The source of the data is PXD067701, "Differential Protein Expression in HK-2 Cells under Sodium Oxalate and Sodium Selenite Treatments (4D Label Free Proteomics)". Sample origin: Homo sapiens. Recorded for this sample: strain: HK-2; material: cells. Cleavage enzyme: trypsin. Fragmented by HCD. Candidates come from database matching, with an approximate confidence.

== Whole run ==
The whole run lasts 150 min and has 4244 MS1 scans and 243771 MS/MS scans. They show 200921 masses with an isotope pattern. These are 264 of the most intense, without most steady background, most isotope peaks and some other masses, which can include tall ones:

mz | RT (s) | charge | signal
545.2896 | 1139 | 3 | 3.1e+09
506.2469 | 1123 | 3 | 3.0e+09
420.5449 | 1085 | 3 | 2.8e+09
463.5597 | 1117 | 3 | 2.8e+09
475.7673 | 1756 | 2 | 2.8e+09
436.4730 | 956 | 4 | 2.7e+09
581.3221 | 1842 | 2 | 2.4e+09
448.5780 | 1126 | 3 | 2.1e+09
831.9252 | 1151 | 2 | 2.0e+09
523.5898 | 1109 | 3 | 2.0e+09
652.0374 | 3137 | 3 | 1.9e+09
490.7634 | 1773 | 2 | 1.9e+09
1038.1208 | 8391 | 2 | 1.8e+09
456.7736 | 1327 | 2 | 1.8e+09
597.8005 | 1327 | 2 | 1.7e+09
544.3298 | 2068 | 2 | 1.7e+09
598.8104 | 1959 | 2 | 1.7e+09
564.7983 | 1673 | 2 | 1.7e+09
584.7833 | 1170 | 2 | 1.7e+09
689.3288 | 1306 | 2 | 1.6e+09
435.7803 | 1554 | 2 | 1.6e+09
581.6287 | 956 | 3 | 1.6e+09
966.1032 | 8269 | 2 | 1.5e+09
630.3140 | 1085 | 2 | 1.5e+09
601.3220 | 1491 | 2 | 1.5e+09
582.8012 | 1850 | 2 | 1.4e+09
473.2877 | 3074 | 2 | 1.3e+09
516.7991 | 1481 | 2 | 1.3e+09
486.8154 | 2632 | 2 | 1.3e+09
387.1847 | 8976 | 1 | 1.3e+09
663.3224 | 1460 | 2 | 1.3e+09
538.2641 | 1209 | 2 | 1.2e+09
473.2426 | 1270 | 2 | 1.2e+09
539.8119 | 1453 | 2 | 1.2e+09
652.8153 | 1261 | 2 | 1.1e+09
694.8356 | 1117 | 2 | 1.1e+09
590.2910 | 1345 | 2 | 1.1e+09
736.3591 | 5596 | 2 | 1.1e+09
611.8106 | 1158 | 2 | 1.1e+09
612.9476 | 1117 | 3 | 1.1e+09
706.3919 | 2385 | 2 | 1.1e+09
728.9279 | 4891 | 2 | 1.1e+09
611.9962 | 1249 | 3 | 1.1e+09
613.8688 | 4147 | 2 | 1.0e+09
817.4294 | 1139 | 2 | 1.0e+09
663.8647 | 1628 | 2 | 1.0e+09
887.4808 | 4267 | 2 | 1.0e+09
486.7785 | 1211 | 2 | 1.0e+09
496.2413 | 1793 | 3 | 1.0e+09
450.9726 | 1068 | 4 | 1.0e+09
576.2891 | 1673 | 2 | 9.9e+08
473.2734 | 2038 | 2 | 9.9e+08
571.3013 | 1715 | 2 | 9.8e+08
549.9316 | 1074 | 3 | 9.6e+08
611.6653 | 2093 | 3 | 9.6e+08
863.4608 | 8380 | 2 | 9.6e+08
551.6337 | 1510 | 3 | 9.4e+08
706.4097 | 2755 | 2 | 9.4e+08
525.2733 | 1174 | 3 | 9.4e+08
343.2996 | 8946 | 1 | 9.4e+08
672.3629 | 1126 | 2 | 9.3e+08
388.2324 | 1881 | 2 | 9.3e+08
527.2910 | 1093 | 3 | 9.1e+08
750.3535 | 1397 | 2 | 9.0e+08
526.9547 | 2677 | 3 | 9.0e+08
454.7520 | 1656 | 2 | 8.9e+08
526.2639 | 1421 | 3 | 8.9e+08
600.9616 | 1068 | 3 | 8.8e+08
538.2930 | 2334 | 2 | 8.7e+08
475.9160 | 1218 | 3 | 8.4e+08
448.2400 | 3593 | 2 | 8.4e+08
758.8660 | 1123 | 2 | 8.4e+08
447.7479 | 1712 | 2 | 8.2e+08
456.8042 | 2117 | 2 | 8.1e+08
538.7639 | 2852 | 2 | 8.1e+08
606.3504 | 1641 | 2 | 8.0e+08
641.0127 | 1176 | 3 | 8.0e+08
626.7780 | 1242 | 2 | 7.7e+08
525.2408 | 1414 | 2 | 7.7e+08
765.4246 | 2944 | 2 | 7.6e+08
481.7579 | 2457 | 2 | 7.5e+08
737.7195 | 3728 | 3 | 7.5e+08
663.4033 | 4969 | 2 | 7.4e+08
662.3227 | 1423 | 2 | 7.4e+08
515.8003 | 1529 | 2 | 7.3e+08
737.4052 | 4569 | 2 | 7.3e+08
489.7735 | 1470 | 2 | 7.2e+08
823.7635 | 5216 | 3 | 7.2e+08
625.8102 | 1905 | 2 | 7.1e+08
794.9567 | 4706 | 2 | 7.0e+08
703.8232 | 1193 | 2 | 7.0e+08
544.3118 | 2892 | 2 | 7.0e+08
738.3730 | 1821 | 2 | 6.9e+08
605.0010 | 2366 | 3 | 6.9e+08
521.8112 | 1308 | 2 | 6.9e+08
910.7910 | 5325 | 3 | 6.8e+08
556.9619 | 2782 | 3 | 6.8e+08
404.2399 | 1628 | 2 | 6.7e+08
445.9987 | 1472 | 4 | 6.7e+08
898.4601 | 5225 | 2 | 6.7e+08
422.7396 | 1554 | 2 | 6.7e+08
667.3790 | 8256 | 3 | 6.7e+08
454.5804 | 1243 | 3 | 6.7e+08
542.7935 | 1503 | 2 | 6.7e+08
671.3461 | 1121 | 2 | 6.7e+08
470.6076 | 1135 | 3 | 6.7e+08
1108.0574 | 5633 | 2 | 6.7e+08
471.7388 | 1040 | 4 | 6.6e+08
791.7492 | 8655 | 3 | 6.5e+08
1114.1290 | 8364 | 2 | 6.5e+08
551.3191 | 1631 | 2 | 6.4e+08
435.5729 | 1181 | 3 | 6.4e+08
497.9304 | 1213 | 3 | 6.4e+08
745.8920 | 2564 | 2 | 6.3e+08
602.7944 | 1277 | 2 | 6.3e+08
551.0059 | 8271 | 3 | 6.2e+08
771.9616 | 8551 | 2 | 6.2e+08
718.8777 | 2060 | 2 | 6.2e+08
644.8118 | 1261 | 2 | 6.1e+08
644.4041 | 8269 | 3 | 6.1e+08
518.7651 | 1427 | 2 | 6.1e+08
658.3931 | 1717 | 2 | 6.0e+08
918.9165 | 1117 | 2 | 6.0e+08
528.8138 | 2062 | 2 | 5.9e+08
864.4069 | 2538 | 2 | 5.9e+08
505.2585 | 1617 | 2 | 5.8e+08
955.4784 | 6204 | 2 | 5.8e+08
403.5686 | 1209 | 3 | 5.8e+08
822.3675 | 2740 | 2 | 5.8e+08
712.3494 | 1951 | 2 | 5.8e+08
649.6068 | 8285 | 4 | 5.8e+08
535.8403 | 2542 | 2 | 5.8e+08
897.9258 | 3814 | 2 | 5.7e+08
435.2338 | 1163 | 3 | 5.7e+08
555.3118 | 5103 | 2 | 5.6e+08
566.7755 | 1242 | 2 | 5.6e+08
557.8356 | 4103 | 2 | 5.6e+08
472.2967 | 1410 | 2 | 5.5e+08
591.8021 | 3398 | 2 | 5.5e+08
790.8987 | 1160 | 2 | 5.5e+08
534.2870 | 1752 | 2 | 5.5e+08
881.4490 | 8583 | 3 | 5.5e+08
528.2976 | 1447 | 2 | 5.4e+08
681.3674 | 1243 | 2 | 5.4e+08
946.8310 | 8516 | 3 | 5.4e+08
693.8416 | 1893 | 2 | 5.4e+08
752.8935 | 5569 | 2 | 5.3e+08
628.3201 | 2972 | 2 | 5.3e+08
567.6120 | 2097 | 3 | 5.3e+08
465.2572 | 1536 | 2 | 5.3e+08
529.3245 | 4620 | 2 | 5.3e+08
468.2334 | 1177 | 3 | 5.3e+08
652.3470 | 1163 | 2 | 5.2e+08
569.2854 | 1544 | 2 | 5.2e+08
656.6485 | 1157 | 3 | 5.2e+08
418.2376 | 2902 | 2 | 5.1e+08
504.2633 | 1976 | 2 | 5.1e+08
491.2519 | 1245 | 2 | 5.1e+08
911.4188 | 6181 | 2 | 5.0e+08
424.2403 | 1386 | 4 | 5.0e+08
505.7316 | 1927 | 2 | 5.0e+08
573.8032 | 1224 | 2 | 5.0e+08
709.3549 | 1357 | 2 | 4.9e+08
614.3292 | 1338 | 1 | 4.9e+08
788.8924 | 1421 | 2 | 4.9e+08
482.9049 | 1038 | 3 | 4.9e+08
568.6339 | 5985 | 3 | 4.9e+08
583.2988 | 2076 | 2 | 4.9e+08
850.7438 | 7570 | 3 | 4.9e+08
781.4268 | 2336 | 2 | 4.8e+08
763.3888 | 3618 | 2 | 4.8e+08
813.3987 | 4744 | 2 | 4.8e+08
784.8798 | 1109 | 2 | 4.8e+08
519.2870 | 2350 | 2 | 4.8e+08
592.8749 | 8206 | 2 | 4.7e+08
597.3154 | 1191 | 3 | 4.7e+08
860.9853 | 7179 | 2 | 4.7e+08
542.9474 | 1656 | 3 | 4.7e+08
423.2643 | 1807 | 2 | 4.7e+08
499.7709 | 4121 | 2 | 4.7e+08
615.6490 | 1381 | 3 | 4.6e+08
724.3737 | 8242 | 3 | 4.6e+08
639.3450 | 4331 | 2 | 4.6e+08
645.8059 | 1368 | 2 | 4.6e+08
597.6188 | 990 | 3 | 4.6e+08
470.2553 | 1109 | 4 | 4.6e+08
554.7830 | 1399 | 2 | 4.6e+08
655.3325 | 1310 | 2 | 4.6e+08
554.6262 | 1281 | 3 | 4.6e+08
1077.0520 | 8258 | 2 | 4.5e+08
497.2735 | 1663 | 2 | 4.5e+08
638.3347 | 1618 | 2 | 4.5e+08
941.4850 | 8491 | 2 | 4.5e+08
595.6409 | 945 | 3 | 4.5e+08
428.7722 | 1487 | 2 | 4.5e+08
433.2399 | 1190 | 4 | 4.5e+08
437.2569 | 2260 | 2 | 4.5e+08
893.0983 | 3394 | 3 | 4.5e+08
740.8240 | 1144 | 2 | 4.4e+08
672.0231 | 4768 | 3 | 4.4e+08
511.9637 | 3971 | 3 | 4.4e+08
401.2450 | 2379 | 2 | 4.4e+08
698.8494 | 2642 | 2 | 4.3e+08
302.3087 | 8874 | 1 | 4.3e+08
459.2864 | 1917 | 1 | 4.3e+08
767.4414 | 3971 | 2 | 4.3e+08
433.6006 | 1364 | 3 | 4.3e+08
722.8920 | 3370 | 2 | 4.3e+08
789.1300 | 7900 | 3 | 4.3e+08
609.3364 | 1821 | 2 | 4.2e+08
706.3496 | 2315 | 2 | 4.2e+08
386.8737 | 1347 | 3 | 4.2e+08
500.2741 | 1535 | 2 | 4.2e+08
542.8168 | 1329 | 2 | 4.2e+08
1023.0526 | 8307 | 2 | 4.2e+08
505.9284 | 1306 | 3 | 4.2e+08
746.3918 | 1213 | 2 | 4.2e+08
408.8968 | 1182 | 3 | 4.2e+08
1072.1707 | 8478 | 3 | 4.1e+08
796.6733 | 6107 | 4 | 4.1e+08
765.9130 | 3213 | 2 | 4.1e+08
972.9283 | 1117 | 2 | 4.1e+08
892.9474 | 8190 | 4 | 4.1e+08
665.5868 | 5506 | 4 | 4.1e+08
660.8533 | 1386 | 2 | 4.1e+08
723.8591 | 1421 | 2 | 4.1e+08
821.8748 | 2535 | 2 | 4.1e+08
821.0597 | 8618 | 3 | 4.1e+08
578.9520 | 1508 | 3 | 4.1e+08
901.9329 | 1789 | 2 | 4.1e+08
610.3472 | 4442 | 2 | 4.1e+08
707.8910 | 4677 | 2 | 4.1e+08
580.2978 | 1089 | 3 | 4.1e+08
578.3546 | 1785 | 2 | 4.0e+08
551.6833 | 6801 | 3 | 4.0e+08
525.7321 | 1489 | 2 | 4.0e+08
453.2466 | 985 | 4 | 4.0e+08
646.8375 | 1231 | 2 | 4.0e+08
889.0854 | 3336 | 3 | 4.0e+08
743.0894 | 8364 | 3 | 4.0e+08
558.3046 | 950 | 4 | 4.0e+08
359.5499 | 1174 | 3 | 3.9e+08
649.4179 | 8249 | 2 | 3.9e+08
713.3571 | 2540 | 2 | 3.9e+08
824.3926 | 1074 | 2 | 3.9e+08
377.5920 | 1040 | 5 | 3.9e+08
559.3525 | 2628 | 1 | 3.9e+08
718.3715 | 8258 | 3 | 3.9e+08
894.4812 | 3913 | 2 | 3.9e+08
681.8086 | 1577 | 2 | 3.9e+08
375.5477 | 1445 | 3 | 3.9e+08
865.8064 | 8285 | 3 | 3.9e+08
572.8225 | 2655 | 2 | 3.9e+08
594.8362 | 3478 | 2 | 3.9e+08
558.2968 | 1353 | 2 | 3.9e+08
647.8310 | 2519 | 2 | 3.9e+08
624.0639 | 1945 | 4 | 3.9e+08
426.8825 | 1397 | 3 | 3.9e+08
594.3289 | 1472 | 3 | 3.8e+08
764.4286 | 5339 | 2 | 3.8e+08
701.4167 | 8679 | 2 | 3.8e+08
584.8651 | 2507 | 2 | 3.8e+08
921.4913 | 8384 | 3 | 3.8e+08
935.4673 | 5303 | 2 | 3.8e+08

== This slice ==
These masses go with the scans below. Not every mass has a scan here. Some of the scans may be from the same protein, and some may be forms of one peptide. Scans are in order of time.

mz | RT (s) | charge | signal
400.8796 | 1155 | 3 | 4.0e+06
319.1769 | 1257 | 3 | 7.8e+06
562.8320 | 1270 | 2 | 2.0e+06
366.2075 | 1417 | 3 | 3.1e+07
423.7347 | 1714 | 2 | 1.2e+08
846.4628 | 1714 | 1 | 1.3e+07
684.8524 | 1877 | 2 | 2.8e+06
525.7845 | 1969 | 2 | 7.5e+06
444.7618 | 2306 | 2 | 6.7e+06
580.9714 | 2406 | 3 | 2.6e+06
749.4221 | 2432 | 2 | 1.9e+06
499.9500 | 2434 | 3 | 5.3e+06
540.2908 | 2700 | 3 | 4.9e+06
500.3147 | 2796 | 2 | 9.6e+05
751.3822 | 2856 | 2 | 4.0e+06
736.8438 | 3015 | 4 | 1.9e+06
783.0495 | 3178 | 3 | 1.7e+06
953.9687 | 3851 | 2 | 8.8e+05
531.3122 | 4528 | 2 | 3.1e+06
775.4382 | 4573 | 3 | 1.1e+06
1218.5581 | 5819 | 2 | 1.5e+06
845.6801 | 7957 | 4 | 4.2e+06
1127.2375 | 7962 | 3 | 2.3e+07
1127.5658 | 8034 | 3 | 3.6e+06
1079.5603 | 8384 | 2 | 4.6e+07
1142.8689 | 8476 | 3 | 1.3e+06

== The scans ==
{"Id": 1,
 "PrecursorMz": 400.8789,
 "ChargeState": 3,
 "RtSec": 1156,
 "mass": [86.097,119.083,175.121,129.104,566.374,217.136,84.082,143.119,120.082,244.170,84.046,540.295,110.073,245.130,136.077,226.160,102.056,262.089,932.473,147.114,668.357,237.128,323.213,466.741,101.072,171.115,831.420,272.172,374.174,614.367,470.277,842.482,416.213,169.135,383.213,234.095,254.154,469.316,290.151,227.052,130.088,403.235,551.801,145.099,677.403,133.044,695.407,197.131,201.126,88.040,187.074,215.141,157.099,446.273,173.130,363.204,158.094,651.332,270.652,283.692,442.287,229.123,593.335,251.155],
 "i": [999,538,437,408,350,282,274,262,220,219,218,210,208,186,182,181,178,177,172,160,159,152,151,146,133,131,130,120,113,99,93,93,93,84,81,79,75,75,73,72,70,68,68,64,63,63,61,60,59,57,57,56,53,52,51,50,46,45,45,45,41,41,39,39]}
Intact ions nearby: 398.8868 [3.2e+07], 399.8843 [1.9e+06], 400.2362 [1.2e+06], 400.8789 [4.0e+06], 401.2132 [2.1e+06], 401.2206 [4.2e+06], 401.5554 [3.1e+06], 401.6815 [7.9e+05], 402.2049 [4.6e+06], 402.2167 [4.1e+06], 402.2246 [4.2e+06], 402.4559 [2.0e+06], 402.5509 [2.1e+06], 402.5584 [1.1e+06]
First choice: TC[Carbamidomethyl]PFEPPKPK [secure]
Matched peaks: y1-H2O+ at 129.104, y5+ at 566.374, imm. K-NH3 at 84.082, imm. F at 120.082, y2+ at 244.170, imm. E-H2O at 84.046, y2-H2O+ at 226.160, imm. E at 102.056, b2+ at 262.089, y1+ at 147.114, y8++ at 470.277, y7+ at 842.482, a2+ at 234.095, y4+ at 469.316, y1-NH3+ at 130.088, y6-H2O+ at 677.403, imm. C(cam) at 133.044, y6+ at 695.407, y5++ at 283.692

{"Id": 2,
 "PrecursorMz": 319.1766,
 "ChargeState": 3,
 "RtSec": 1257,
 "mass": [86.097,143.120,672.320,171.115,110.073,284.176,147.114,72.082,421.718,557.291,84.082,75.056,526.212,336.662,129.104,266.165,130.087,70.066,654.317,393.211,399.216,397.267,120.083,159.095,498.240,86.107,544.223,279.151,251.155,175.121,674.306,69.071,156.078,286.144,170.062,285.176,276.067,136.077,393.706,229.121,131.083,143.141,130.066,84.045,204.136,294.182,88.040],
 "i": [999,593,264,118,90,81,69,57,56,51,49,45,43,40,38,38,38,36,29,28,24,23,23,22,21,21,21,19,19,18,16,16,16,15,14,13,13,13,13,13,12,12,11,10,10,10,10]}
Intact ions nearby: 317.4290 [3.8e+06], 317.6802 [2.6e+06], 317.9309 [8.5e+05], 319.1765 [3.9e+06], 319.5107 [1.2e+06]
First choice: LGIDC[Carbamidomethyl]LHK [secure]
Matched peaks: imm. L/I at 86.097, a2+ at 143.120, y5+ at 672.320, b2+ at 171.115, imm. H at 110.073, y2+ at 284.176, y1+ at 147.114, y7++ at 421.718, y4+ at 557.291, imm. K-NH3 at 84.082, int. DC[Carbamidomethyl]LH at 526.212, y5++ at 336.662, y1-H2O+ at 129.104, y2-H2O+ at 266.165, y1-NH3+ at 130.087, y5-H2O+ at 654.317, y6++ at 393.211, y3+ at 397.267, y4++ at 279.151, int. LH at 251.155, int. GID at 286.144, int. DC[Carbamidomethyl] at 276.067, int. ID at 229.121, imm. D at 88.040

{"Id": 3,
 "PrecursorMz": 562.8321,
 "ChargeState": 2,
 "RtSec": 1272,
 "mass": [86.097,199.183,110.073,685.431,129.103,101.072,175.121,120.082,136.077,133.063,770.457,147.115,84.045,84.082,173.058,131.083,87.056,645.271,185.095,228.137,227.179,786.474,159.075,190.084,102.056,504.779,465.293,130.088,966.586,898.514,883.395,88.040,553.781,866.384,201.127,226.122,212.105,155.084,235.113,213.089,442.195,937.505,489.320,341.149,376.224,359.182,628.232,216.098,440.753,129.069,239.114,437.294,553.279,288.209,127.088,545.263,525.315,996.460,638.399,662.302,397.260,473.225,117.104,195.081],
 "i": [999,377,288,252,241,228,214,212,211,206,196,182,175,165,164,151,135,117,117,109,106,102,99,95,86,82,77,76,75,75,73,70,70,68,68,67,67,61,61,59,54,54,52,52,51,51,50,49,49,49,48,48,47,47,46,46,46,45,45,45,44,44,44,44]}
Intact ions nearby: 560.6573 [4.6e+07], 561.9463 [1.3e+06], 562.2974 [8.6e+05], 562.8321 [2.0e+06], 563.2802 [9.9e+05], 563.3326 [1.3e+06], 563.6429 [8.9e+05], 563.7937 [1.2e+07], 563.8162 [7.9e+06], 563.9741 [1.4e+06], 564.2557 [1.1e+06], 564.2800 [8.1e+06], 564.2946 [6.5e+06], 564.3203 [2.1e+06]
First choice: SAGGTLIQHLK [favoured]
Matched peaks: imm. L/I at 86.097, imm. H at 110.073, y1-H2O+ at 129.103, imm. Q at 101.072, y1+ at 147.115, imm. Q-NH3 at 84.045, imm. K-NH3 at 84.082, a2+ at 131.083, b2+ at 159.075, y1-NH3+ at 130.088, y9+ at 966.586, b3+ at 216.098, y4+ at 525.315, y5+ at 638.399, y3+ at 397.260

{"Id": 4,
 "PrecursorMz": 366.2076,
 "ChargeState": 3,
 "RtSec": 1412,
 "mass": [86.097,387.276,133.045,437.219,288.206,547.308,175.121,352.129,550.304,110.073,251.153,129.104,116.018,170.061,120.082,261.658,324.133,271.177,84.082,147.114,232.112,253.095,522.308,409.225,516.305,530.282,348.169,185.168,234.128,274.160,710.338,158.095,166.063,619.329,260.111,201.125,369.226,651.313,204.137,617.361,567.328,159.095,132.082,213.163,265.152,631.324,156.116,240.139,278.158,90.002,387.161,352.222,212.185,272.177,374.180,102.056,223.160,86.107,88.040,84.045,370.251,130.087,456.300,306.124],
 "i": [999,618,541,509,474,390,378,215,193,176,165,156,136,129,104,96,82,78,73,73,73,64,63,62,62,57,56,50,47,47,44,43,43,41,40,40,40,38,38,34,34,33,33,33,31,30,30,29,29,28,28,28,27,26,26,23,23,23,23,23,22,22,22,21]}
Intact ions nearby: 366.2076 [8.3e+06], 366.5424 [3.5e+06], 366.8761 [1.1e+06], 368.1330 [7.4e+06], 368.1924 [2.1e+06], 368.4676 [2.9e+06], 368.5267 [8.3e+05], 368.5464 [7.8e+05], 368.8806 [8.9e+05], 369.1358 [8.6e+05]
First choice: LHDALC[Carbamidomethyl]VIR [uncertain]; else IHDALC[Carbamidomethyl]VIR [uncertain]
These differ only by I and L, which have the same mass.
Matched peaks (best match): imm. L/I at 86.097, y3+ at 387.276, imm. C(cam) at 133.045, b4+ at 437.219, y2+ at 288.206, y4+ at 547.308, y1+ at 175.121, b5+ at 550.304, imm. H at 110.073, b2+ at 251.153, int. HDA at 324.133, y2-NH3+ at 271.177, int. C[Carbamidomethyl]V-CO at 232.112, int. HD at 253.095, a5+ at 522.308, a4+ at 409.225, y4-NH3+ at 530.282, b3-H2O+ at 348.169, int. VI-CO at 185.168, y4++ at 274.160, b6+ at 710.338, y1-NH3+ at 158.095, int. C[Carbamidomethyl]V at 260.111, int. VI at 213.163, a2+ at 223.160, imm. D at 88.040, y3-NH3+ at 370.251

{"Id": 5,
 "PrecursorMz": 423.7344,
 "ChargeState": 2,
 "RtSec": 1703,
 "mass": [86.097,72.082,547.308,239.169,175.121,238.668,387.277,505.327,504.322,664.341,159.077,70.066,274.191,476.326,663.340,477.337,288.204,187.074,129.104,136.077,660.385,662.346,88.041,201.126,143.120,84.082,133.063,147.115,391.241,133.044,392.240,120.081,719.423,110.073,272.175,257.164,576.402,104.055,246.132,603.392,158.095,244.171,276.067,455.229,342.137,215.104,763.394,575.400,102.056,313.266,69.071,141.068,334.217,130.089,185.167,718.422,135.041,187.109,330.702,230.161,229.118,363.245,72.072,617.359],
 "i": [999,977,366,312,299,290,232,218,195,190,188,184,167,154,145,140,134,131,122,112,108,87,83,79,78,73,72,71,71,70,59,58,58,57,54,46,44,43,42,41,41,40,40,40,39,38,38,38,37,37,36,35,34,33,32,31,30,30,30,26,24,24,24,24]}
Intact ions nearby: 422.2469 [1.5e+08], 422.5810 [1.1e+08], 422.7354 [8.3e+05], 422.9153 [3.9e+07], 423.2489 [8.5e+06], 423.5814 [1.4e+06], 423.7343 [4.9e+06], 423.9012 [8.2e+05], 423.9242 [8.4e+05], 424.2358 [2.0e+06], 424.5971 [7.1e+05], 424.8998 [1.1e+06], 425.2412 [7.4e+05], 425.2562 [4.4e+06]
First choice: DALC[Carbamidomethyl]VIR [secure]
Matched peaks: imm. L/I at 86.097, imm. V at 72.082, y4+ at 547.308, y1+ at 175.121, y3+ at 387.277, a2+ at 159.077, y2+ at 288.204, b2+ at 187.074, y5+ at 660.385, a1+ at 88.041, imm. C(cam) at 133.044, y1-NH3+ at 158.095, y5++ at 330.702

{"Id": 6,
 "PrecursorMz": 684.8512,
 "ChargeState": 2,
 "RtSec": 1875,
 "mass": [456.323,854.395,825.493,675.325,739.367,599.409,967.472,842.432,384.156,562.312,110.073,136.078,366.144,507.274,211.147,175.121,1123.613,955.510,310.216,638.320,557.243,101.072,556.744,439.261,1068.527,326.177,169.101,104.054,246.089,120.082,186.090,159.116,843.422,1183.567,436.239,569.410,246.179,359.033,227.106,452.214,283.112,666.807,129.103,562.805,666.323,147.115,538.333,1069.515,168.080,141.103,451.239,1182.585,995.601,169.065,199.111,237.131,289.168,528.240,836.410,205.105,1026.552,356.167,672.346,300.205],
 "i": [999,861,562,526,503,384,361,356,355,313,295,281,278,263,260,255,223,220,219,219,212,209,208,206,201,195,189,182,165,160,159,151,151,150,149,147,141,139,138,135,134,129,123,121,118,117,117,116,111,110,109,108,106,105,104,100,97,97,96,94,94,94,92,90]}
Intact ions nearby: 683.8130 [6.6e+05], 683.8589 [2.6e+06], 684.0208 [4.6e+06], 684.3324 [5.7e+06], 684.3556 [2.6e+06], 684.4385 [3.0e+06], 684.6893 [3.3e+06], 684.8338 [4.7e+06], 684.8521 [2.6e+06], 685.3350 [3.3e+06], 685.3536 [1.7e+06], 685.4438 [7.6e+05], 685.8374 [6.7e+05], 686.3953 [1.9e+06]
First choice: MNPALGIDC[Carbamidomethyl]LHK [favoured]
Matched peaks: y7+ at 842.432, y10++ at 562.312, imm. H at 110.073, y10+ at 1123.613, y8+ at 955.510, imm. M at 104.054, b2+ at 246.089, y1-H2O+ at 129.103, y1+ at 147.115, y9+ at 1026.552

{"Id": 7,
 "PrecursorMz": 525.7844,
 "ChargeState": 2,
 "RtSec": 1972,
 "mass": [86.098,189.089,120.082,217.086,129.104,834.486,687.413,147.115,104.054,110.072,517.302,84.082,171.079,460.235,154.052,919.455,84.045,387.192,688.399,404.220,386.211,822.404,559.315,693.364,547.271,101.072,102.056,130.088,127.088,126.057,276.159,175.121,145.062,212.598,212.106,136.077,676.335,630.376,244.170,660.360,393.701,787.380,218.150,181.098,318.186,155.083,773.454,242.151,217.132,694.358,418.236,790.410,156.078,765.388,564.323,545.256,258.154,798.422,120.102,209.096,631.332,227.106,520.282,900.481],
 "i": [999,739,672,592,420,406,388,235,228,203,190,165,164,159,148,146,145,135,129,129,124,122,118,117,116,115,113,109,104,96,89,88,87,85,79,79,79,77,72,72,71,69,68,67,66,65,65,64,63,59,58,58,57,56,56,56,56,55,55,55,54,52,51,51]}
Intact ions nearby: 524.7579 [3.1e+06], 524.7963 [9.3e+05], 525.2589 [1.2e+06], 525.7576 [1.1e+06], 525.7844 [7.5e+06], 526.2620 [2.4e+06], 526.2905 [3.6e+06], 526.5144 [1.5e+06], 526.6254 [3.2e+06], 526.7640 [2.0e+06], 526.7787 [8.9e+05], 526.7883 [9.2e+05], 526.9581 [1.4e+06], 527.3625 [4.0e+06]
First choice: SEFGLIQEK [secure]
Matched peaks: imm. L/I at 86.098, a2+ at 189.089, imm. F at 120.082, b2+ at 217.086, y1-H2O+ at 129.104, y7+ at 834.486, y6+ at 687.413, y1+ at 147.115, y4+ at 517.302, imm. K-NH3 at 84.082, imm. E-H2O at 84.045, y3-NH3+ at 387.192, y3+ at 404.220, y3-H2O+ at 386.211, imm. Q at 101.072, imm. E at 102.056, y1-NH3+ at 130.088, y2+ at 276.159, int. FGL at 318.186, int. IQ at 242.151

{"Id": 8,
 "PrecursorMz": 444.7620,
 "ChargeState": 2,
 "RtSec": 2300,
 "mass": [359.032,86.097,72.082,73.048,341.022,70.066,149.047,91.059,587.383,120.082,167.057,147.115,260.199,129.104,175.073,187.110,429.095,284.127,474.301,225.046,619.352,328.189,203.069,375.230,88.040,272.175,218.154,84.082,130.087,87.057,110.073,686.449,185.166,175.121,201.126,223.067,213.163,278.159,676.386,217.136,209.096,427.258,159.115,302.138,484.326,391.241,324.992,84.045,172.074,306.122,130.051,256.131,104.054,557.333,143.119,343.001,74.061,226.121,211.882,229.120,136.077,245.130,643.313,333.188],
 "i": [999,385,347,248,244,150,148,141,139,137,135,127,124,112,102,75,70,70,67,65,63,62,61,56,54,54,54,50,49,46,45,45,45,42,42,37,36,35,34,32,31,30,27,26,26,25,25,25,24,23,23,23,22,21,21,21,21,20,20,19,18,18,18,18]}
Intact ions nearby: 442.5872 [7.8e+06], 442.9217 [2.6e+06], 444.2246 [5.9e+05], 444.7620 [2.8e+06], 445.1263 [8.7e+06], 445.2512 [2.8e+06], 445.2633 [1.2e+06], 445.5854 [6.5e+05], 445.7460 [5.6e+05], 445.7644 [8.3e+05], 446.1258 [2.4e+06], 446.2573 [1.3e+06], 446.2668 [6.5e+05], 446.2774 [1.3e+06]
First choice: DSVLVDIK [secure]
Matched peaks: imm. L/I at 86.097, imm. V at 72.082, y5+ at 587.383, y1+ at 147.115, y2+ at 260.199, y1-H2O+ at 129.104, a2+ at 175.073, b3-H2O+ at 284.127, y4+ at 474.301, int. LVD at 328.189, b2+ at 203.069, y3+ at 375.230, a1+ at 88.040, imm. K-NH3 at 84.082, y1-NH3+ at 130.087, y6+ at 686.449, int. VLVD at 427.258, b3+ at 302.138

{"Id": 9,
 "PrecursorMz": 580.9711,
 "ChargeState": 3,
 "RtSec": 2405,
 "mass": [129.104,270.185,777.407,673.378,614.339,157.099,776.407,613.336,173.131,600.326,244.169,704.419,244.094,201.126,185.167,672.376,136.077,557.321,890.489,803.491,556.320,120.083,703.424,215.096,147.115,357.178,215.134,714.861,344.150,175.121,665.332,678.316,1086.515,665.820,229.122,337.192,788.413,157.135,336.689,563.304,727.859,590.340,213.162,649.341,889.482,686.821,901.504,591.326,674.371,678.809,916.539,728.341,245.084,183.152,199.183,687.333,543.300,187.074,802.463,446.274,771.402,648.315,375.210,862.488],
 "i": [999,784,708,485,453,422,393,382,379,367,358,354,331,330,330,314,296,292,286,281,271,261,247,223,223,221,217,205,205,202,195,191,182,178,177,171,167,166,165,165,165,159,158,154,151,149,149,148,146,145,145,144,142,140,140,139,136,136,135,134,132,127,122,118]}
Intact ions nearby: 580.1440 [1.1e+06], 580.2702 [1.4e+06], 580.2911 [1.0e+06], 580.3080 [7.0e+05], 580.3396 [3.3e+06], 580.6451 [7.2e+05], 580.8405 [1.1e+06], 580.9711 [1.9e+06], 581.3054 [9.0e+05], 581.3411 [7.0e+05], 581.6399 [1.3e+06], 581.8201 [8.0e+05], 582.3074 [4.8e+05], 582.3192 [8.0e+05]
First choice: GVIVDK[Carbamyl]DFSHPQMPK [probable]
Matched peaks: a2+ at 129.104, b3+ at 270.185, b2+ at 157.099, y5+ at 600.326, y2+ at 244.169, imm. F at 120.083, y1+ at 147.115, y11-NH3++ at 678.316, y9+ at 1086.515, y12-NH3++ at 727.859, y11++ at 686.821, y3+ at 375.210

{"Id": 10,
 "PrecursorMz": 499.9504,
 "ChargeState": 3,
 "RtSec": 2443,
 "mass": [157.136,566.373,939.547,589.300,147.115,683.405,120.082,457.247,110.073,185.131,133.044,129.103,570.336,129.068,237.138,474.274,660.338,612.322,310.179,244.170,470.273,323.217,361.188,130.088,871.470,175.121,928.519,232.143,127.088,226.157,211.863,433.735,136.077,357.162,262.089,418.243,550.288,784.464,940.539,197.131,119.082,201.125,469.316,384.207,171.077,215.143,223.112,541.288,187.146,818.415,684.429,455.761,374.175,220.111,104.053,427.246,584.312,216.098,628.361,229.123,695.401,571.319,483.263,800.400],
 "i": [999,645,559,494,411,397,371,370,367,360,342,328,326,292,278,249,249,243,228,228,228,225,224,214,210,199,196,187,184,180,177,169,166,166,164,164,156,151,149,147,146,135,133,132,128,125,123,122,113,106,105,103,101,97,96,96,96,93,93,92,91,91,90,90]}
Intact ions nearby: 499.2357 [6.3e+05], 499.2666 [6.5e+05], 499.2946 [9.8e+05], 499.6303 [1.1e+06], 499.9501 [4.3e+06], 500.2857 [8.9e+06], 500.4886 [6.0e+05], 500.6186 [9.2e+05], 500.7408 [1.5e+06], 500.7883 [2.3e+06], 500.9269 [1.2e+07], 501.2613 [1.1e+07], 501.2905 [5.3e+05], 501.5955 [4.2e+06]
Against scan 1, this peptide measures about 297.21 Da heavier. Recurring here: that scan's y1+, y2+, y4+, y5+, y6+ and y8++.
First choice: AILTC[Carbamidomethyl]PFEPPKPK [secure]
Matched peaks: a2+ at 157.136, y5+ at 566.373, y8+ at 939.547, y1+ at 147.115, imm. F at 120.082, b2+ at 185.131, imm. C(cam) at 133.044, y1-H2O+ at 129.103, y2+ at 244.170, y8++ at 470.273, y1-NH3+ at 130.088, y2-H2O+ at 226.157, y9++ at 550.288, y4+ at 469.316, b5-H2O+ at 541.288, int. PFE at 374.175, y6+ at 695.401

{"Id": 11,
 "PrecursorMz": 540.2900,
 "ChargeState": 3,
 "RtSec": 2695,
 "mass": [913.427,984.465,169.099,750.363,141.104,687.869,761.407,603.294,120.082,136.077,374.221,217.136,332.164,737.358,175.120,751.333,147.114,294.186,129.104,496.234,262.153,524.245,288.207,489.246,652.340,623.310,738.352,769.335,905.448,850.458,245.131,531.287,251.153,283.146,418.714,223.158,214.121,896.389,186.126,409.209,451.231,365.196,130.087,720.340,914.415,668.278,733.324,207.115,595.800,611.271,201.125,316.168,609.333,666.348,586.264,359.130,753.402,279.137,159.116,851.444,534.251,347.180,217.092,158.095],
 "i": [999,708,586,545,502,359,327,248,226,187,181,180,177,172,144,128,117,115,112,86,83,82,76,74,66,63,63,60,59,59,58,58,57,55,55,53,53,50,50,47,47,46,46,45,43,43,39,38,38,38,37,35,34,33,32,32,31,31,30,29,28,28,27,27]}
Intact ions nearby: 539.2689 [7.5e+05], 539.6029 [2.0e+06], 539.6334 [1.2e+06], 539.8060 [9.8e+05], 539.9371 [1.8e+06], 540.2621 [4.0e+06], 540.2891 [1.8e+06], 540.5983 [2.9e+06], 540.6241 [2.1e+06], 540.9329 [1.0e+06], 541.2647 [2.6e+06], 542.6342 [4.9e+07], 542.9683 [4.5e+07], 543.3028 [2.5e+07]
First choice: PFALERPFGNVESR [secure]
Matched peaks: y12++ at 687.869, y13++ at 761.407, imm. F at 120.082, a2+ at 217.136, y1+ at 175.120, y2+ at 262.153, y11++ at 652.340, y8+ at 905.448, b2+ at 245.131, y9++ at 531.287, y10++ at 595.800, b3+ at 316.168, y1-NH3+ at 158.095

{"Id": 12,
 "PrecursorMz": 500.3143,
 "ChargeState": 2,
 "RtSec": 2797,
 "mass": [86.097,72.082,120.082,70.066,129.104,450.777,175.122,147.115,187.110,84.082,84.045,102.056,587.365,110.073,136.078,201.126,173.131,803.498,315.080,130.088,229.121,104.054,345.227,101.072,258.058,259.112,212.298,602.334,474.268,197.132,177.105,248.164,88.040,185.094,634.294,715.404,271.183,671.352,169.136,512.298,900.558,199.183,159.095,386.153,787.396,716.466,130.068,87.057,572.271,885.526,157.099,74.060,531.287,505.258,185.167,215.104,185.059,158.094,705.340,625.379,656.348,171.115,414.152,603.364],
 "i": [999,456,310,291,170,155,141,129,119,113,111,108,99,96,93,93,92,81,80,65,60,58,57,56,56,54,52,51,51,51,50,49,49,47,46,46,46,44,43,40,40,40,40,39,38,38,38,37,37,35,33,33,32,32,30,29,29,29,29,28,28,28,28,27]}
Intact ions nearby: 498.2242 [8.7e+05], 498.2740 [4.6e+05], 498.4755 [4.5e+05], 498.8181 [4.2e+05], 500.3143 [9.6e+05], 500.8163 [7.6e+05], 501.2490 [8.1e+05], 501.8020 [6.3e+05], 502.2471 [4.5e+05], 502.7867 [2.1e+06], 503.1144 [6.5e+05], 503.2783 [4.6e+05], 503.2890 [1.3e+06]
First choice: VPSLILETK [favoured]
Matched peaks: imm. L/I at 86.097, imm. V at 72.082, imm. P at 70.066, y1-H2O+ at 129.104, y8++ at 450.777, y1+ at 147.115, imm. K-NH3 at 84.082, imm. E-H2O at 84.045, imm. E at 102.056, int. SL at 201.126, int. SL-CO at 173.131, y7+ at 803.498, y1-NH3+ at 130.088, b2+ at 197.132, y2+ at 248.164, int. PS at 185.094, a2+ at 169.136, y8+ at 900.558, y6+ at 716.466, int. PS-CO at 157.099, imm. T at 74.060

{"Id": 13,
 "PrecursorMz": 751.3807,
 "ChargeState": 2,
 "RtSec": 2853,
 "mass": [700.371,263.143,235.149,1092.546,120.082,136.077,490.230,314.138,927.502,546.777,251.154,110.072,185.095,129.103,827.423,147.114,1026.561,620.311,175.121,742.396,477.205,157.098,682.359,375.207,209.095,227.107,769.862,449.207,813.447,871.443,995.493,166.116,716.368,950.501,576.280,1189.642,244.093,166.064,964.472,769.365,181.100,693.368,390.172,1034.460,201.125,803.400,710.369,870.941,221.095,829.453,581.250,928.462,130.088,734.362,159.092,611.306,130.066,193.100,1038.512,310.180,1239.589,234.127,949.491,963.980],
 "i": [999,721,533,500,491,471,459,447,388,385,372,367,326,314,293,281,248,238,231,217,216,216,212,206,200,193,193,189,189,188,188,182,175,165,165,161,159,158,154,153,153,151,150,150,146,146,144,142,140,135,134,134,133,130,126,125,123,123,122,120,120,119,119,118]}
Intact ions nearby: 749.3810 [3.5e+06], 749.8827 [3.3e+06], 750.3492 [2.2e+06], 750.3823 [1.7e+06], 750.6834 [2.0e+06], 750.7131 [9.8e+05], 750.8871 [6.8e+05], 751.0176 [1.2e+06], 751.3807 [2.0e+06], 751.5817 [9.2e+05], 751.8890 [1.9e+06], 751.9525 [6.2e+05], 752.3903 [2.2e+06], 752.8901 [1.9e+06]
First choice: YVFPDGNANTYIK [favoured]
Matched peaks: b2+ at 263.143, a2+ at 235.149, y10+ at 1092.546, imm. F at 120.082, imm. Y at 136.077, y10++ at 546.777, y1-H2O+ at 129.103, y1+ at 147.114, y11++ at 620.311, y9+ at 995.493, y1-NH3+ at 130.088, y11-H2O++ at 611.306

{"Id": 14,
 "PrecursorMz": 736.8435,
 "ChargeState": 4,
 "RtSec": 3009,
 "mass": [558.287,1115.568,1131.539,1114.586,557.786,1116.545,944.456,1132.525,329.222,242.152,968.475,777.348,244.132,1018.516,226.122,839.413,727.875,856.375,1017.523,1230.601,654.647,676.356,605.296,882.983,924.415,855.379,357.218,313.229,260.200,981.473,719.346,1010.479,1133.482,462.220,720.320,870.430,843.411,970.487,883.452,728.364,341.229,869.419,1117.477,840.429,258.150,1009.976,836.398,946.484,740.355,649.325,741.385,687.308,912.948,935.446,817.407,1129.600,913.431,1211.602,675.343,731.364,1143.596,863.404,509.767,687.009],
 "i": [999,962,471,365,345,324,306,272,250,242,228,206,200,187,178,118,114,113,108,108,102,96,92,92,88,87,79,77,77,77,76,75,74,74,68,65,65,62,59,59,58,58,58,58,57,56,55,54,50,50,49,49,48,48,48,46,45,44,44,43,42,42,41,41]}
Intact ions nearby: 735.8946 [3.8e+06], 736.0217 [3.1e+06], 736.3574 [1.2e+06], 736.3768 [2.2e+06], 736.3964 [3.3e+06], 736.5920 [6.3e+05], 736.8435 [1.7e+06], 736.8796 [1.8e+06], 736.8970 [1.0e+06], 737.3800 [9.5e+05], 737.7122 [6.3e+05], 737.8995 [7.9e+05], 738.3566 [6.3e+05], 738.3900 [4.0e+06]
First choice: TGSHIEHIASHLC[Carbamidomethyl]LDTDMFGDGTENGK selected as M+2 [uncertain]
Matched peaks: b17++ at 944.456, y8+ at 777.348, y6+ at 605.296, y9+ at 924.415, b18++ iso1 at 1010.479, y7+ at 720.320, b18++ at 1009.976, b15++ at 836.398, b9+ at 946.484, b17-H2O++ at 935.446

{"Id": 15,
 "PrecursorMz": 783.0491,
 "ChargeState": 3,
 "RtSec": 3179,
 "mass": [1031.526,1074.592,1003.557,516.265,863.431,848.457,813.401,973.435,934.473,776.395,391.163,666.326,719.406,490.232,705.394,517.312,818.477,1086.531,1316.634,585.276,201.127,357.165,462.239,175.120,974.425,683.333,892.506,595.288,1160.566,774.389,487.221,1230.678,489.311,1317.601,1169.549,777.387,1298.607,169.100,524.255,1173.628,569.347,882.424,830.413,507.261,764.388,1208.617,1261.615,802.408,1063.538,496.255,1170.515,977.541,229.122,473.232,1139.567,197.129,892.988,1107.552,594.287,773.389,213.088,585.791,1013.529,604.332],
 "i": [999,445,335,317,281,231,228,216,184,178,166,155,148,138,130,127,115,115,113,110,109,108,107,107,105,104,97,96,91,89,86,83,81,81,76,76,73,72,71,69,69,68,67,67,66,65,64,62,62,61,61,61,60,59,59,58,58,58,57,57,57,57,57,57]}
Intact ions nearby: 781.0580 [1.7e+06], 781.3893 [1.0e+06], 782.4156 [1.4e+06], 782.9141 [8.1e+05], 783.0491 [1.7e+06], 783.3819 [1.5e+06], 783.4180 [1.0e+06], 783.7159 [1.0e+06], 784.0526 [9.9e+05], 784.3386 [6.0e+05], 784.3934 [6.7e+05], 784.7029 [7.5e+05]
First choice: SGEHIAAFC[Carbamidomethyl]LTEPASGSDAASIR [secure]
Matched peaks: y11+ at 1031.526, y11++ at 516.265, y9+ at 863.431, b8+ at 813.401, b9+ at 973.435, y10+ at 934.473, y8+ at 776.395, b7+ at 666.326, y5+ at 517.312, b10+ at 1086.531, b12+ at 1316.634, b11-H2O++ at 585.276, int. SI at 201.127, y1+ at 175.120, b6+ at 595.288, y12+ at 1160.566, b9++ at 487.221, b11-H2O+ at 1169.549, b12-H2O+ at 1298.607, int. PA at 169.100, b5+ at 524.255, y11-H2O++ at 507.261, y13+ at 1261.615, a5+ at 496.255, b11++ at 594.287, y11-H2O+ at 1013.529

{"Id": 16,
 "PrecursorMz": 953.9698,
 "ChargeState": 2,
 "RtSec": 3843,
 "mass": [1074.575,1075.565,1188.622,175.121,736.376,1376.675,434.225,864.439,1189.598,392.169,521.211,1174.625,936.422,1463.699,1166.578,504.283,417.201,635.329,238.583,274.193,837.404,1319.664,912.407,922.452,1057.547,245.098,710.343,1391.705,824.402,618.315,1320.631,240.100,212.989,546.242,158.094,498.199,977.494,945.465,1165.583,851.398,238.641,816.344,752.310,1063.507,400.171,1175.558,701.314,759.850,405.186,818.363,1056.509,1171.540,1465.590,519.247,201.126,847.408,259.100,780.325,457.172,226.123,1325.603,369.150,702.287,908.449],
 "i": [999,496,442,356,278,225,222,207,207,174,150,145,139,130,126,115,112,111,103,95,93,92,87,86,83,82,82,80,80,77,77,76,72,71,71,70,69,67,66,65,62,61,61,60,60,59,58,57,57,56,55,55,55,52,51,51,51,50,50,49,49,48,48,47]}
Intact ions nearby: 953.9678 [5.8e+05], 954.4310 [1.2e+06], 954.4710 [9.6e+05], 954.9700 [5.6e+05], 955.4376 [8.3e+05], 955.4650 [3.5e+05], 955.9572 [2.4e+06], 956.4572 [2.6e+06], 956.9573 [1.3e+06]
First choice: LSENSGMNPIQTMTEVR [secure]
Matched peaks: y9+ at 1074.575, y10+ at 1188.622, y1+ at 175.121, y6+ at 736.376, y12+ at 1376.675, y7+ at 864.439, y13+ at 1463.699, y4+ at 504.283, y5+ at 635.329, y2+ at 274.193, y11+ at 1319.664, b9-H2O+ at 912.407, y9-NH3+ at 1057.547, y1-NH3+ at 158.094, parent-NH3++ at 945.465, int. GMNP at 400.171, b11+ at 1171.540, b2+ at 201.126, y7-NH3+ at 847.408, b7-NH3+ at 702.287

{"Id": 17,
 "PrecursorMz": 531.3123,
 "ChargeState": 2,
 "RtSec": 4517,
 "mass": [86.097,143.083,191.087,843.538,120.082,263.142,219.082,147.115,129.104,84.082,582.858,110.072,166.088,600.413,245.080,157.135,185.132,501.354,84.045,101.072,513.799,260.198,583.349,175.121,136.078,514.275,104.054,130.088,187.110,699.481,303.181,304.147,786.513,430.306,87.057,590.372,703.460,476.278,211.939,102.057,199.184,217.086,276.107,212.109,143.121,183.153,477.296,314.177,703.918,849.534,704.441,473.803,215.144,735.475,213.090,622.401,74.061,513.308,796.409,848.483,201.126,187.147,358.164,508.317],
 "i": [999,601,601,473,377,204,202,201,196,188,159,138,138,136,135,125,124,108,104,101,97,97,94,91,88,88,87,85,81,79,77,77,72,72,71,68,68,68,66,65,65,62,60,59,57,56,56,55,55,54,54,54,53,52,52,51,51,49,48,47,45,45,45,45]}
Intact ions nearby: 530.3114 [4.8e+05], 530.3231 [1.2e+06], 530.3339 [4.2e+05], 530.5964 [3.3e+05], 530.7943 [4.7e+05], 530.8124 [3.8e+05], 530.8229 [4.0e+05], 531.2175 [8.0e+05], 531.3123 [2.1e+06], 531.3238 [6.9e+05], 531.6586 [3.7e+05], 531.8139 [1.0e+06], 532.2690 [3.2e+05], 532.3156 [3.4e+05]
First choice: SMGSVVAGLLK [secure]
Matched peaks: imm. L/I at 86.097, a2+ at 191.087, y9+ at 843.538, b2+ at 219.082, y1+ at 147.115, y1-H2O+ at 129.104, imm. K-NH3 at 84.082, y6+ at 600.413, y2+ at 260.198, imm. M at 104.054, y1-NH3+ at 130.088, y7+ at 699.481, y8+ at 786.513, y4+ at 430.306, b3+ at 276.107

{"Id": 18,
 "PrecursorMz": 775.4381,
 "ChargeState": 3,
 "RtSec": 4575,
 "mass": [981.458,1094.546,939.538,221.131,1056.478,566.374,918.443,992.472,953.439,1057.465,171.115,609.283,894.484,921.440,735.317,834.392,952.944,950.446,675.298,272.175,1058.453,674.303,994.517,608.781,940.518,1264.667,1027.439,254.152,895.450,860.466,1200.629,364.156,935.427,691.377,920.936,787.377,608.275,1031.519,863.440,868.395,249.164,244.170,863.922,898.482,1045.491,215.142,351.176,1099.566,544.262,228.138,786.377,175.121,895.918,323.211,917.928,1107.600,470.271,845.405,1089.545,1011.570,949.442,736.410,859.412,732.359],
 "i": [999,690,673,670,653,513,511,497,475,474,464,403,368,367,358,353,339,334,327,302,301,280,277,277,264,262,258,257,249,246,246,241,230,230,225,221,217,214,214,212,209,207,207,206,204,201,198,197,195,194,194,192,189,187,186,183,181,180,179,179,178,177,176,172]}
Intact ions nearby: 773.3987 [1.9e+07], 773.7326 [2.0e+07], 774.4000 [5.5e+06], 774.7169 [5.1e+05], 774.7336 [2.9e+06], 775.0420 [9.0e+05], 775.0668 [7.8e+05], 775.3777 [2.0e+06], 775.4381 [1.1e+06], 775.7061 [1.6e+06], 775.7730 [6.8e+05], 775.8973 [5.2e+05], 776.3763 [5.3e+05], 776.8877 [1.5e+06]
First choice: K[Carbamyl]VEDAKIAILTC[Carbamidomethyl]PFEPPKPK [outside chance]
Matched peaks: y8+ at 939.538, y5+ at 566.374, b2-NH3+ at 254.152, y10+ at 1200.629, y2+ at 244.170, b8+ at 898.482, y9+ at 1099.566, y8++ at 470.271, b9+ at 1011.570

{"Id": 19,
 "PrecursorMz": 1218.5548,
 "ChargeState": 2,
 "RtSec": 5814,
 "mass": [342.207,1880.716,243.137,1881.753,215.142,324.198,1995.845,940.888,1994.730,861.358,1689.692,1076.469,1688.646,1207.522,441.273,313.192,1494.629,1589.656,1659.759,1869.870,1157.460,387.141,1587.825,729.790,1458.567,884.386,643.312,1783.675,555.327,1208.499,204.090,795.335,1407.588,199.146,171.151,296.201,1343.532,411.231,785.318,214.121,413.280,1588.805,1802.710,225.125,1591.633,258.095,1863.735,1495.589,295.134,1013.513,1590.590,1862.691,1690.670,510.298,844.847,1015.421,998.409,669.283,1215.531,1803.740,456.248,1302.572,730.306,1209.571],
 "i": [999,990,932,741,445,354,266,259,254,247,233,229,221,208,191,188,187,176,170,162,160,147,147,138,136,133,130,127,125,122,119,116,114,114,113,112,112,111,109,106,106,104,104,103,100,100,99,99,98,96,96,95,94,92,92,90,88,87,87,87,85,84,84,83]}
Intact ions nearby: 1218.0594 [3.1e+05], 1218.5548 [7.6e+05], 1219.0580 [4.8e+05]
First choice: EIVVNPC[Carbamidomethyl]ESSLMSQHWDMVSS selected as M+1 [favoured]; else EIVVN[Deamidated]PC[Carbamidomethyl]ESSLMSQHWDMVSS [outside chance]
Deamidation and a 13C precursor both add about 1 Da.
Matched peaks (best match): b3+ at 342.207, b2+ at 243.137, a2+ at 215.142, b3-H2O+ at 324.198, b17-NH3+ at 1995.845, y16++ at 940.888, y7+ at 861.358, b4+ at 441.273, y13+ at 1494.629, y15+ at 1783.675, y12+ at 1407.588, a4+ at 413.280, b2-H2O+ at 225.125, y16-NH3+ at 1863.735, y11-H2O+ at 1302.572

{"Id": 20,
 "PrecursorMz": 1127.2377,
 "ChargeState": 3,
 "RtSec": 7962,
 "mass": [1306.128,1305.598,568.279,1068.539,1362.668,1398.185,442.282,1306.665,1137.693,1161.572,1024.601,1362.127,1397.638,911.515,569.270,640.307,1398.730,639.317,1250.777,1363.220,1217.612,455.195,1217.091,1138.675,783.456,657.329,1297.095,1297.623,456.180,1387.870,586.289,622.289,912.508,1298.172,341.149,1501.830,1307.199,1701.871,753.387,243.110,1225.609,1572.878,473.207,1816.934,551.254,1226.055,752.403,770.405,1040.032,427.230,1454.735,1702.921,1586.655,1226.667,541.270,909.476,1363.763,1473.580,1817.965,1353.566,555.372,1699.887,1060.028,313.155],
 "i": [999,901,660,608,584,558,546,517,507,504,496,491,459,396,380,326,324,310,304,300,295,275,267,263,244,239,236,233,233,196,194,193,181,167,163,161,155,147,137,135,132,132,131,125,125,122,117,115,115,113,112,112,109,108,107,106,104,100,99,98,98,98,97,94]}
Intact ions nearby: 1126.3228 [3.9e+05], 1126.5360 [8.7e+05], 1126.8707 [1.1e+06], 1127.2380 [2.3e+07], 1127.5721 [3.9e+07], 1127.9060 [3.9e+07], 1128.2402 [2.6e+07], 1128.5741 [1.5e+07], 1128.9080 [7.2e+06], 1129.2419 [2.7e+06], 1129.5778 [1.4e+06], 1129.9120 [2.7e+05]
First choice: ETGANLAIC[Carbamidomethyl]QWGFDDEANHLLLQNNLPAVR [secure]
Matched peaks: b6-H2O+ at 568.279, y19++ at 1068.539, y4+ at 442.282, y10+ at 1137.693, y20++ at 1161.572, y9+ at 1024.601, y8+ at 911.515, b6-NH3+ at 569.270, b7-NH3+ at 640.307, b7-H2O+ at 639.317, y11+ at 1250.777, b5-H2O+ at 455.195, y21-NH3++ at 1217.091, y7+ at 783.456, b7+ at 657.329, y22-NH3++ at 1297.095, b5-NH3+ at 456.180, b6+ at 586.289, b4-H2O+ at 341.149, y13+ at 1501.830, b8-NH3+ at 753.387, int. QN at 243.110, y21++ at 1225.609, y14+ at 1572.878, b5+ at 473.207, y16+ at 1816.934, b22-H2O++ at 1226.055, b8-H2O+ at 752.403, b8+ at 770.405, y18++ at 1040.032, y5+ at 555.372, y19-NH3++ at 1060.028

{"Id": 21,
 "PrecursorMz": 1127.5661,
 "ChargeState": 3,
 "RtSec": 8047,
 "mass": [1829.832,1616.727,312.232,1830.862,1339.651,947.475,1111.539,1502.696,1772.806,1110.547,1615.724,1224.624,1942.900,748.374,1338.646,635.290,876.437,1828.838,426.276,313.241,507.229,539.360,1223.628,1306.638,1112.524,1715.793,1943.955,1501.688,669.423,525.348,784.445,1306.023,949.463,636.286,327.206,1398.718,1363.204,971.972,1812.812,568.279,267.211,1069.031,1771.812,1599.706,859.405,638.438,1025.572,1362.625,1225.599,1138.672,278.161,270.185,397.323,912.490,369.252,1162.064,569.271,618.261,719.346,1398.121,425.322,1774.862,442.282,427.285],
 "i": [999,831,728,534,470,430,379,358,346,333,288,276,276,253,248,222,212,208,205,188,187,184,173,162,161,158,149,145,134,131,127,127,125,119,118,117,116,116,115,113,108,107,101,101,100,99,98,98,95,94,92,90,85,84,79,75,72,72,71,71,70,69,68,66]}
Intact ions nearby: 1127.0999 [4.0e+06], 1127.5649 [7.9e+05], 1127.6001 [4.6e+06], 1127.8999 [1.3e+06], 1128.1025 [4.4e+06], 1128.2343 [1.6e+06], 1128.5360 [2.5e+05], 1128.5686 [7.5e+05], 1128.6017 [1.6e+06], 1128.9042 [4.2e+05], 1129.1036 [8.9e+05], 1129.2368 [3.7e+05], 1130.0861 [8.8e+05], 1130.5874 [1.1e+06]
First choice: ETGANLAIC[Carbamidomethyl]QWGFDDEANHLLLQNN[Deamidated]LPAVR [outside chance]; else ETGANLAIC[Carbamidomethyl]QWGFDDEANHLLLQN[Deamidated]NLPAVR [outside chance]
The peaks do not settle the modification site.
Matched peaks (best match): y7+ at 784.445, b6-H2O+ at 568.279, y19++ at 1069.031, y9+ at 1025.572, y10+ at 1138.672, y8+ at 912.490, y20++ at 1162.064, y4+ at 442.282

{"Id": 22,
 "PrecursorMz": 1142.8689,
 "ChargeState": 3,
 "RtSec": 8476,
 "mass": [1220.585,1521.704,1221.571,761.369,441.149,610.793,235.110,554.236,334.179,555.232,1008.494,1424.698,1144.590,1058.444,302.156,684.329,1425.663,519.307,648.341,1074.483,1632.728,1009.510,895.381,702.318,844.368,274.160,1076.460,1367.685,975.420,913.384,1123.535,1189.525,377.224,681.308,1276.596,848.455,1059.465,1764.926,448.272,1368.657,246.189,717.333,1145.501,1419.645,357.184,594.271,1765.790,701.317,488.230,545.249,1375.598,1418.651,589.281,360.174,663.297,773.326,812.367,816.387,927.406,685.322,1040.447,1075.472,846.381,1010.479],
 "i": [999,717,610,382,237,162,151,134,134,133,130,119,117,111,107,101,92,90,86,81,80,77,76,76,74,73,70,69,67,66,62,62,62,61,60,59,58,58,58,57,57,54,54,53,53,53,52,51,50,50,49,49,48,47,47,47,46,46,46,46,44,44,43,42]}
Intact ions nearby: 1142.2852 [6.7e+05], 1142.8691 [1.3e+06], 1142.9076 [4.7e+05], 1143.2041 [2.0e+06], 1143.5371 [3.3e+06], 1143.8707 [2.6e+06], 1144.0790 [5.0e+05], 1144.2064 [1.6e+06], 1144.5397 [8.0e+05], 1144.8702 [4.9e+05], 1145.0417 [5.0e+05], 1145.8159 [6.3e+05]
First choice: AYVMESMTYLTAGMLDQPGFPDC[Carbamidomethyl]SIEAAMVK [probable]
Matched peaks: y11+ at 1220.585, y14+ at 1521.704, y14++ at 761.369, y11++ at 610.793, b2+ at 235.110, b3+ at 334.179, y9+ at 1008.494, b9-H2O+ at 1058.444, int. GML at 302.156, y12++ at 684.329, y5+ at 519.307, y6+ at 648.341, y15-NH3+ at 1632.728, b8-H2O+ at 895.381, b9+ at 1076.460, b8+ at 913.384, y10+ at 1123.535, b10+ at 1189.525, y3+ at 377.224, b6+ at 681.308, y8+ at 848.455, b13+ iso1 at 1419.645, b5+ at 594.271, b13+ at 1418.651, b6-H2O+ at 663.297, y15-H2O++ at 816.387

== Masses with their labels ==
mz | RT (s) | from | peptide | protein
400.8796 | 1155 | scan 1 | TC[Carbamidomethyl]PFEPPKPK | CCT5
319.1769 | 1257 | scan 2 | LGIDC[Carbamidomethyl]LHK | CCT5
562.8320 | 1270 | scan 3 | SAGGTLIQHLK (uncertain) | AACS, if the peptide is right
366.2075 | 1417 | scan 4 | LHDALC[Carbamidomethyl]VIR (I or L uncertain) | CCT5 (or a close relative)
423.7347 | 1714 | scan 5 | DALC[Carbamidomethyl]VIR | CCT5 (or a close relative)
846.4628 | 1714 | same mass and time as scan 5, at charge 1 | DALC[Carbamidomethyl]VIR | CCT5 (or a close relative)
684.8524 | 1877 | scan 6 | MNPALGIDC[Carbamidomethyl]LHK (uncertain) | CCT5, if the peptide is right
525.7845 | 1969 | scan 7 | SEFGLIQEK | ACAD9
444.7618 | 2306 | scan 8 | DSVLVDIK | CCT5
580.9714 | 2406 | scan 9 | GVIVDK[Carbamyl]DFSHPQMPK | CCT5
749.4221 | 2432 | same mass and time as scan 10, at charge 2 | AILTC[Carbamidomethyl]PFEPPKPK | CCT5
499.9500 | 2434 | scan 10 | AILTC[Carbamidomethyl]PFEPPKPK | CCT5
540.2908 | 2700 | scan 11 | PFALERPFGNVESR | GALNT14
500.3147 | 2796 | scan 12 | VPSLILETK (uncertain) | AACS, if the peptide is right
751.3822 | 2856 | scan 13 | YVFPDGNANTYIK (uncertain) | GALNT14, if the peptide is right
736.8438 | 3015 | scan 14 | TGSHIEHIASHLC[Carbamidomethyl]LDTDMFGDGTENGK selected as M+2 (uncertain) | GALNT14, if the peptide is right
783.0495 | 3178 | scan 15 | SGEHIAAFC[Carbamidomethyl]LTEPASGSDAASIR | ACAD9
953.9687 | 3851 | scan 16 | LSENSGMNPIQTMTEVR | CCT5
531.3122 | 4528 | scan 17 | SMGSVVAGLLK | ACAD9
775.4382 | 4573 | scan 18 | K[Carbamyl]VEDAKIAILTC[Carbamidomethyl]PFEPPKPK (only a guess) | CCT5, if the peptide is right
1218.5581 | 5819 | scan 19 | EIVVNPC[Carbamidomethyl]ESSLMSQHWDMVSS selected as M+1 (uncertain) | GALNT14
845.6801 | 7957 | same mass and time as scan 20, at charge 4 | ETGANLAIC[Carbamidomethyl]QWGFDDEANHLLLQNNLPAVR | CCT5
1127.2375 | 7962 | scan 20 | ETGANLAIC[Carbamidomethyl]QWGFDDEANHLLLQNNLPAVR | CCT5
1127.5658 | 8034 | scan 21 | ETGANLAIC[Carbamidomethyl]QWGFDDEANHLLLQNN[Deamidated]LPAVR (only a guess) | CCT5, if the peptide is right
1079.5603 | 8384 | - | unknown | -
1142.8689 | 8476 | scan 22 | AYVMESMTYLTAGMLDQPGFPDC[Carbamidomethyl]SIEAAMVK | ACAD9

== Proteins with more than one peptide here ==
- Scans 1, 2, 4, 5, 8, 9, 10, 16 and 20: 9 peptides of T-complex protein 1 subunit epsilon (CCT5, P48643). These scans cover residues 153-160, 227-241, 249-261, 294-323, 402-410, 462-478 and 489-496 of its 541 residues. 2 of the peptides could also come from a close relative. Scans 6, 18 and 21 may belong here too.
- Scans 7, 15, 17 and 22: 4 peptides of Complex I assembly factor ACAD9, mitochondrial (ACAD9, Q9H845). These scans cover residues 171-193, 306-316, 337-345 and 353-383 of its 621 residues.
- Scans 11 and 19: 2 peptides of Polypeptide N-acetylgalactosaminyltransferase 14 (GALNT14, Q96FL9). These scans cover residues 375-388 and 532-552 of its 552 residues. Scans 13 and 14 may belong here too.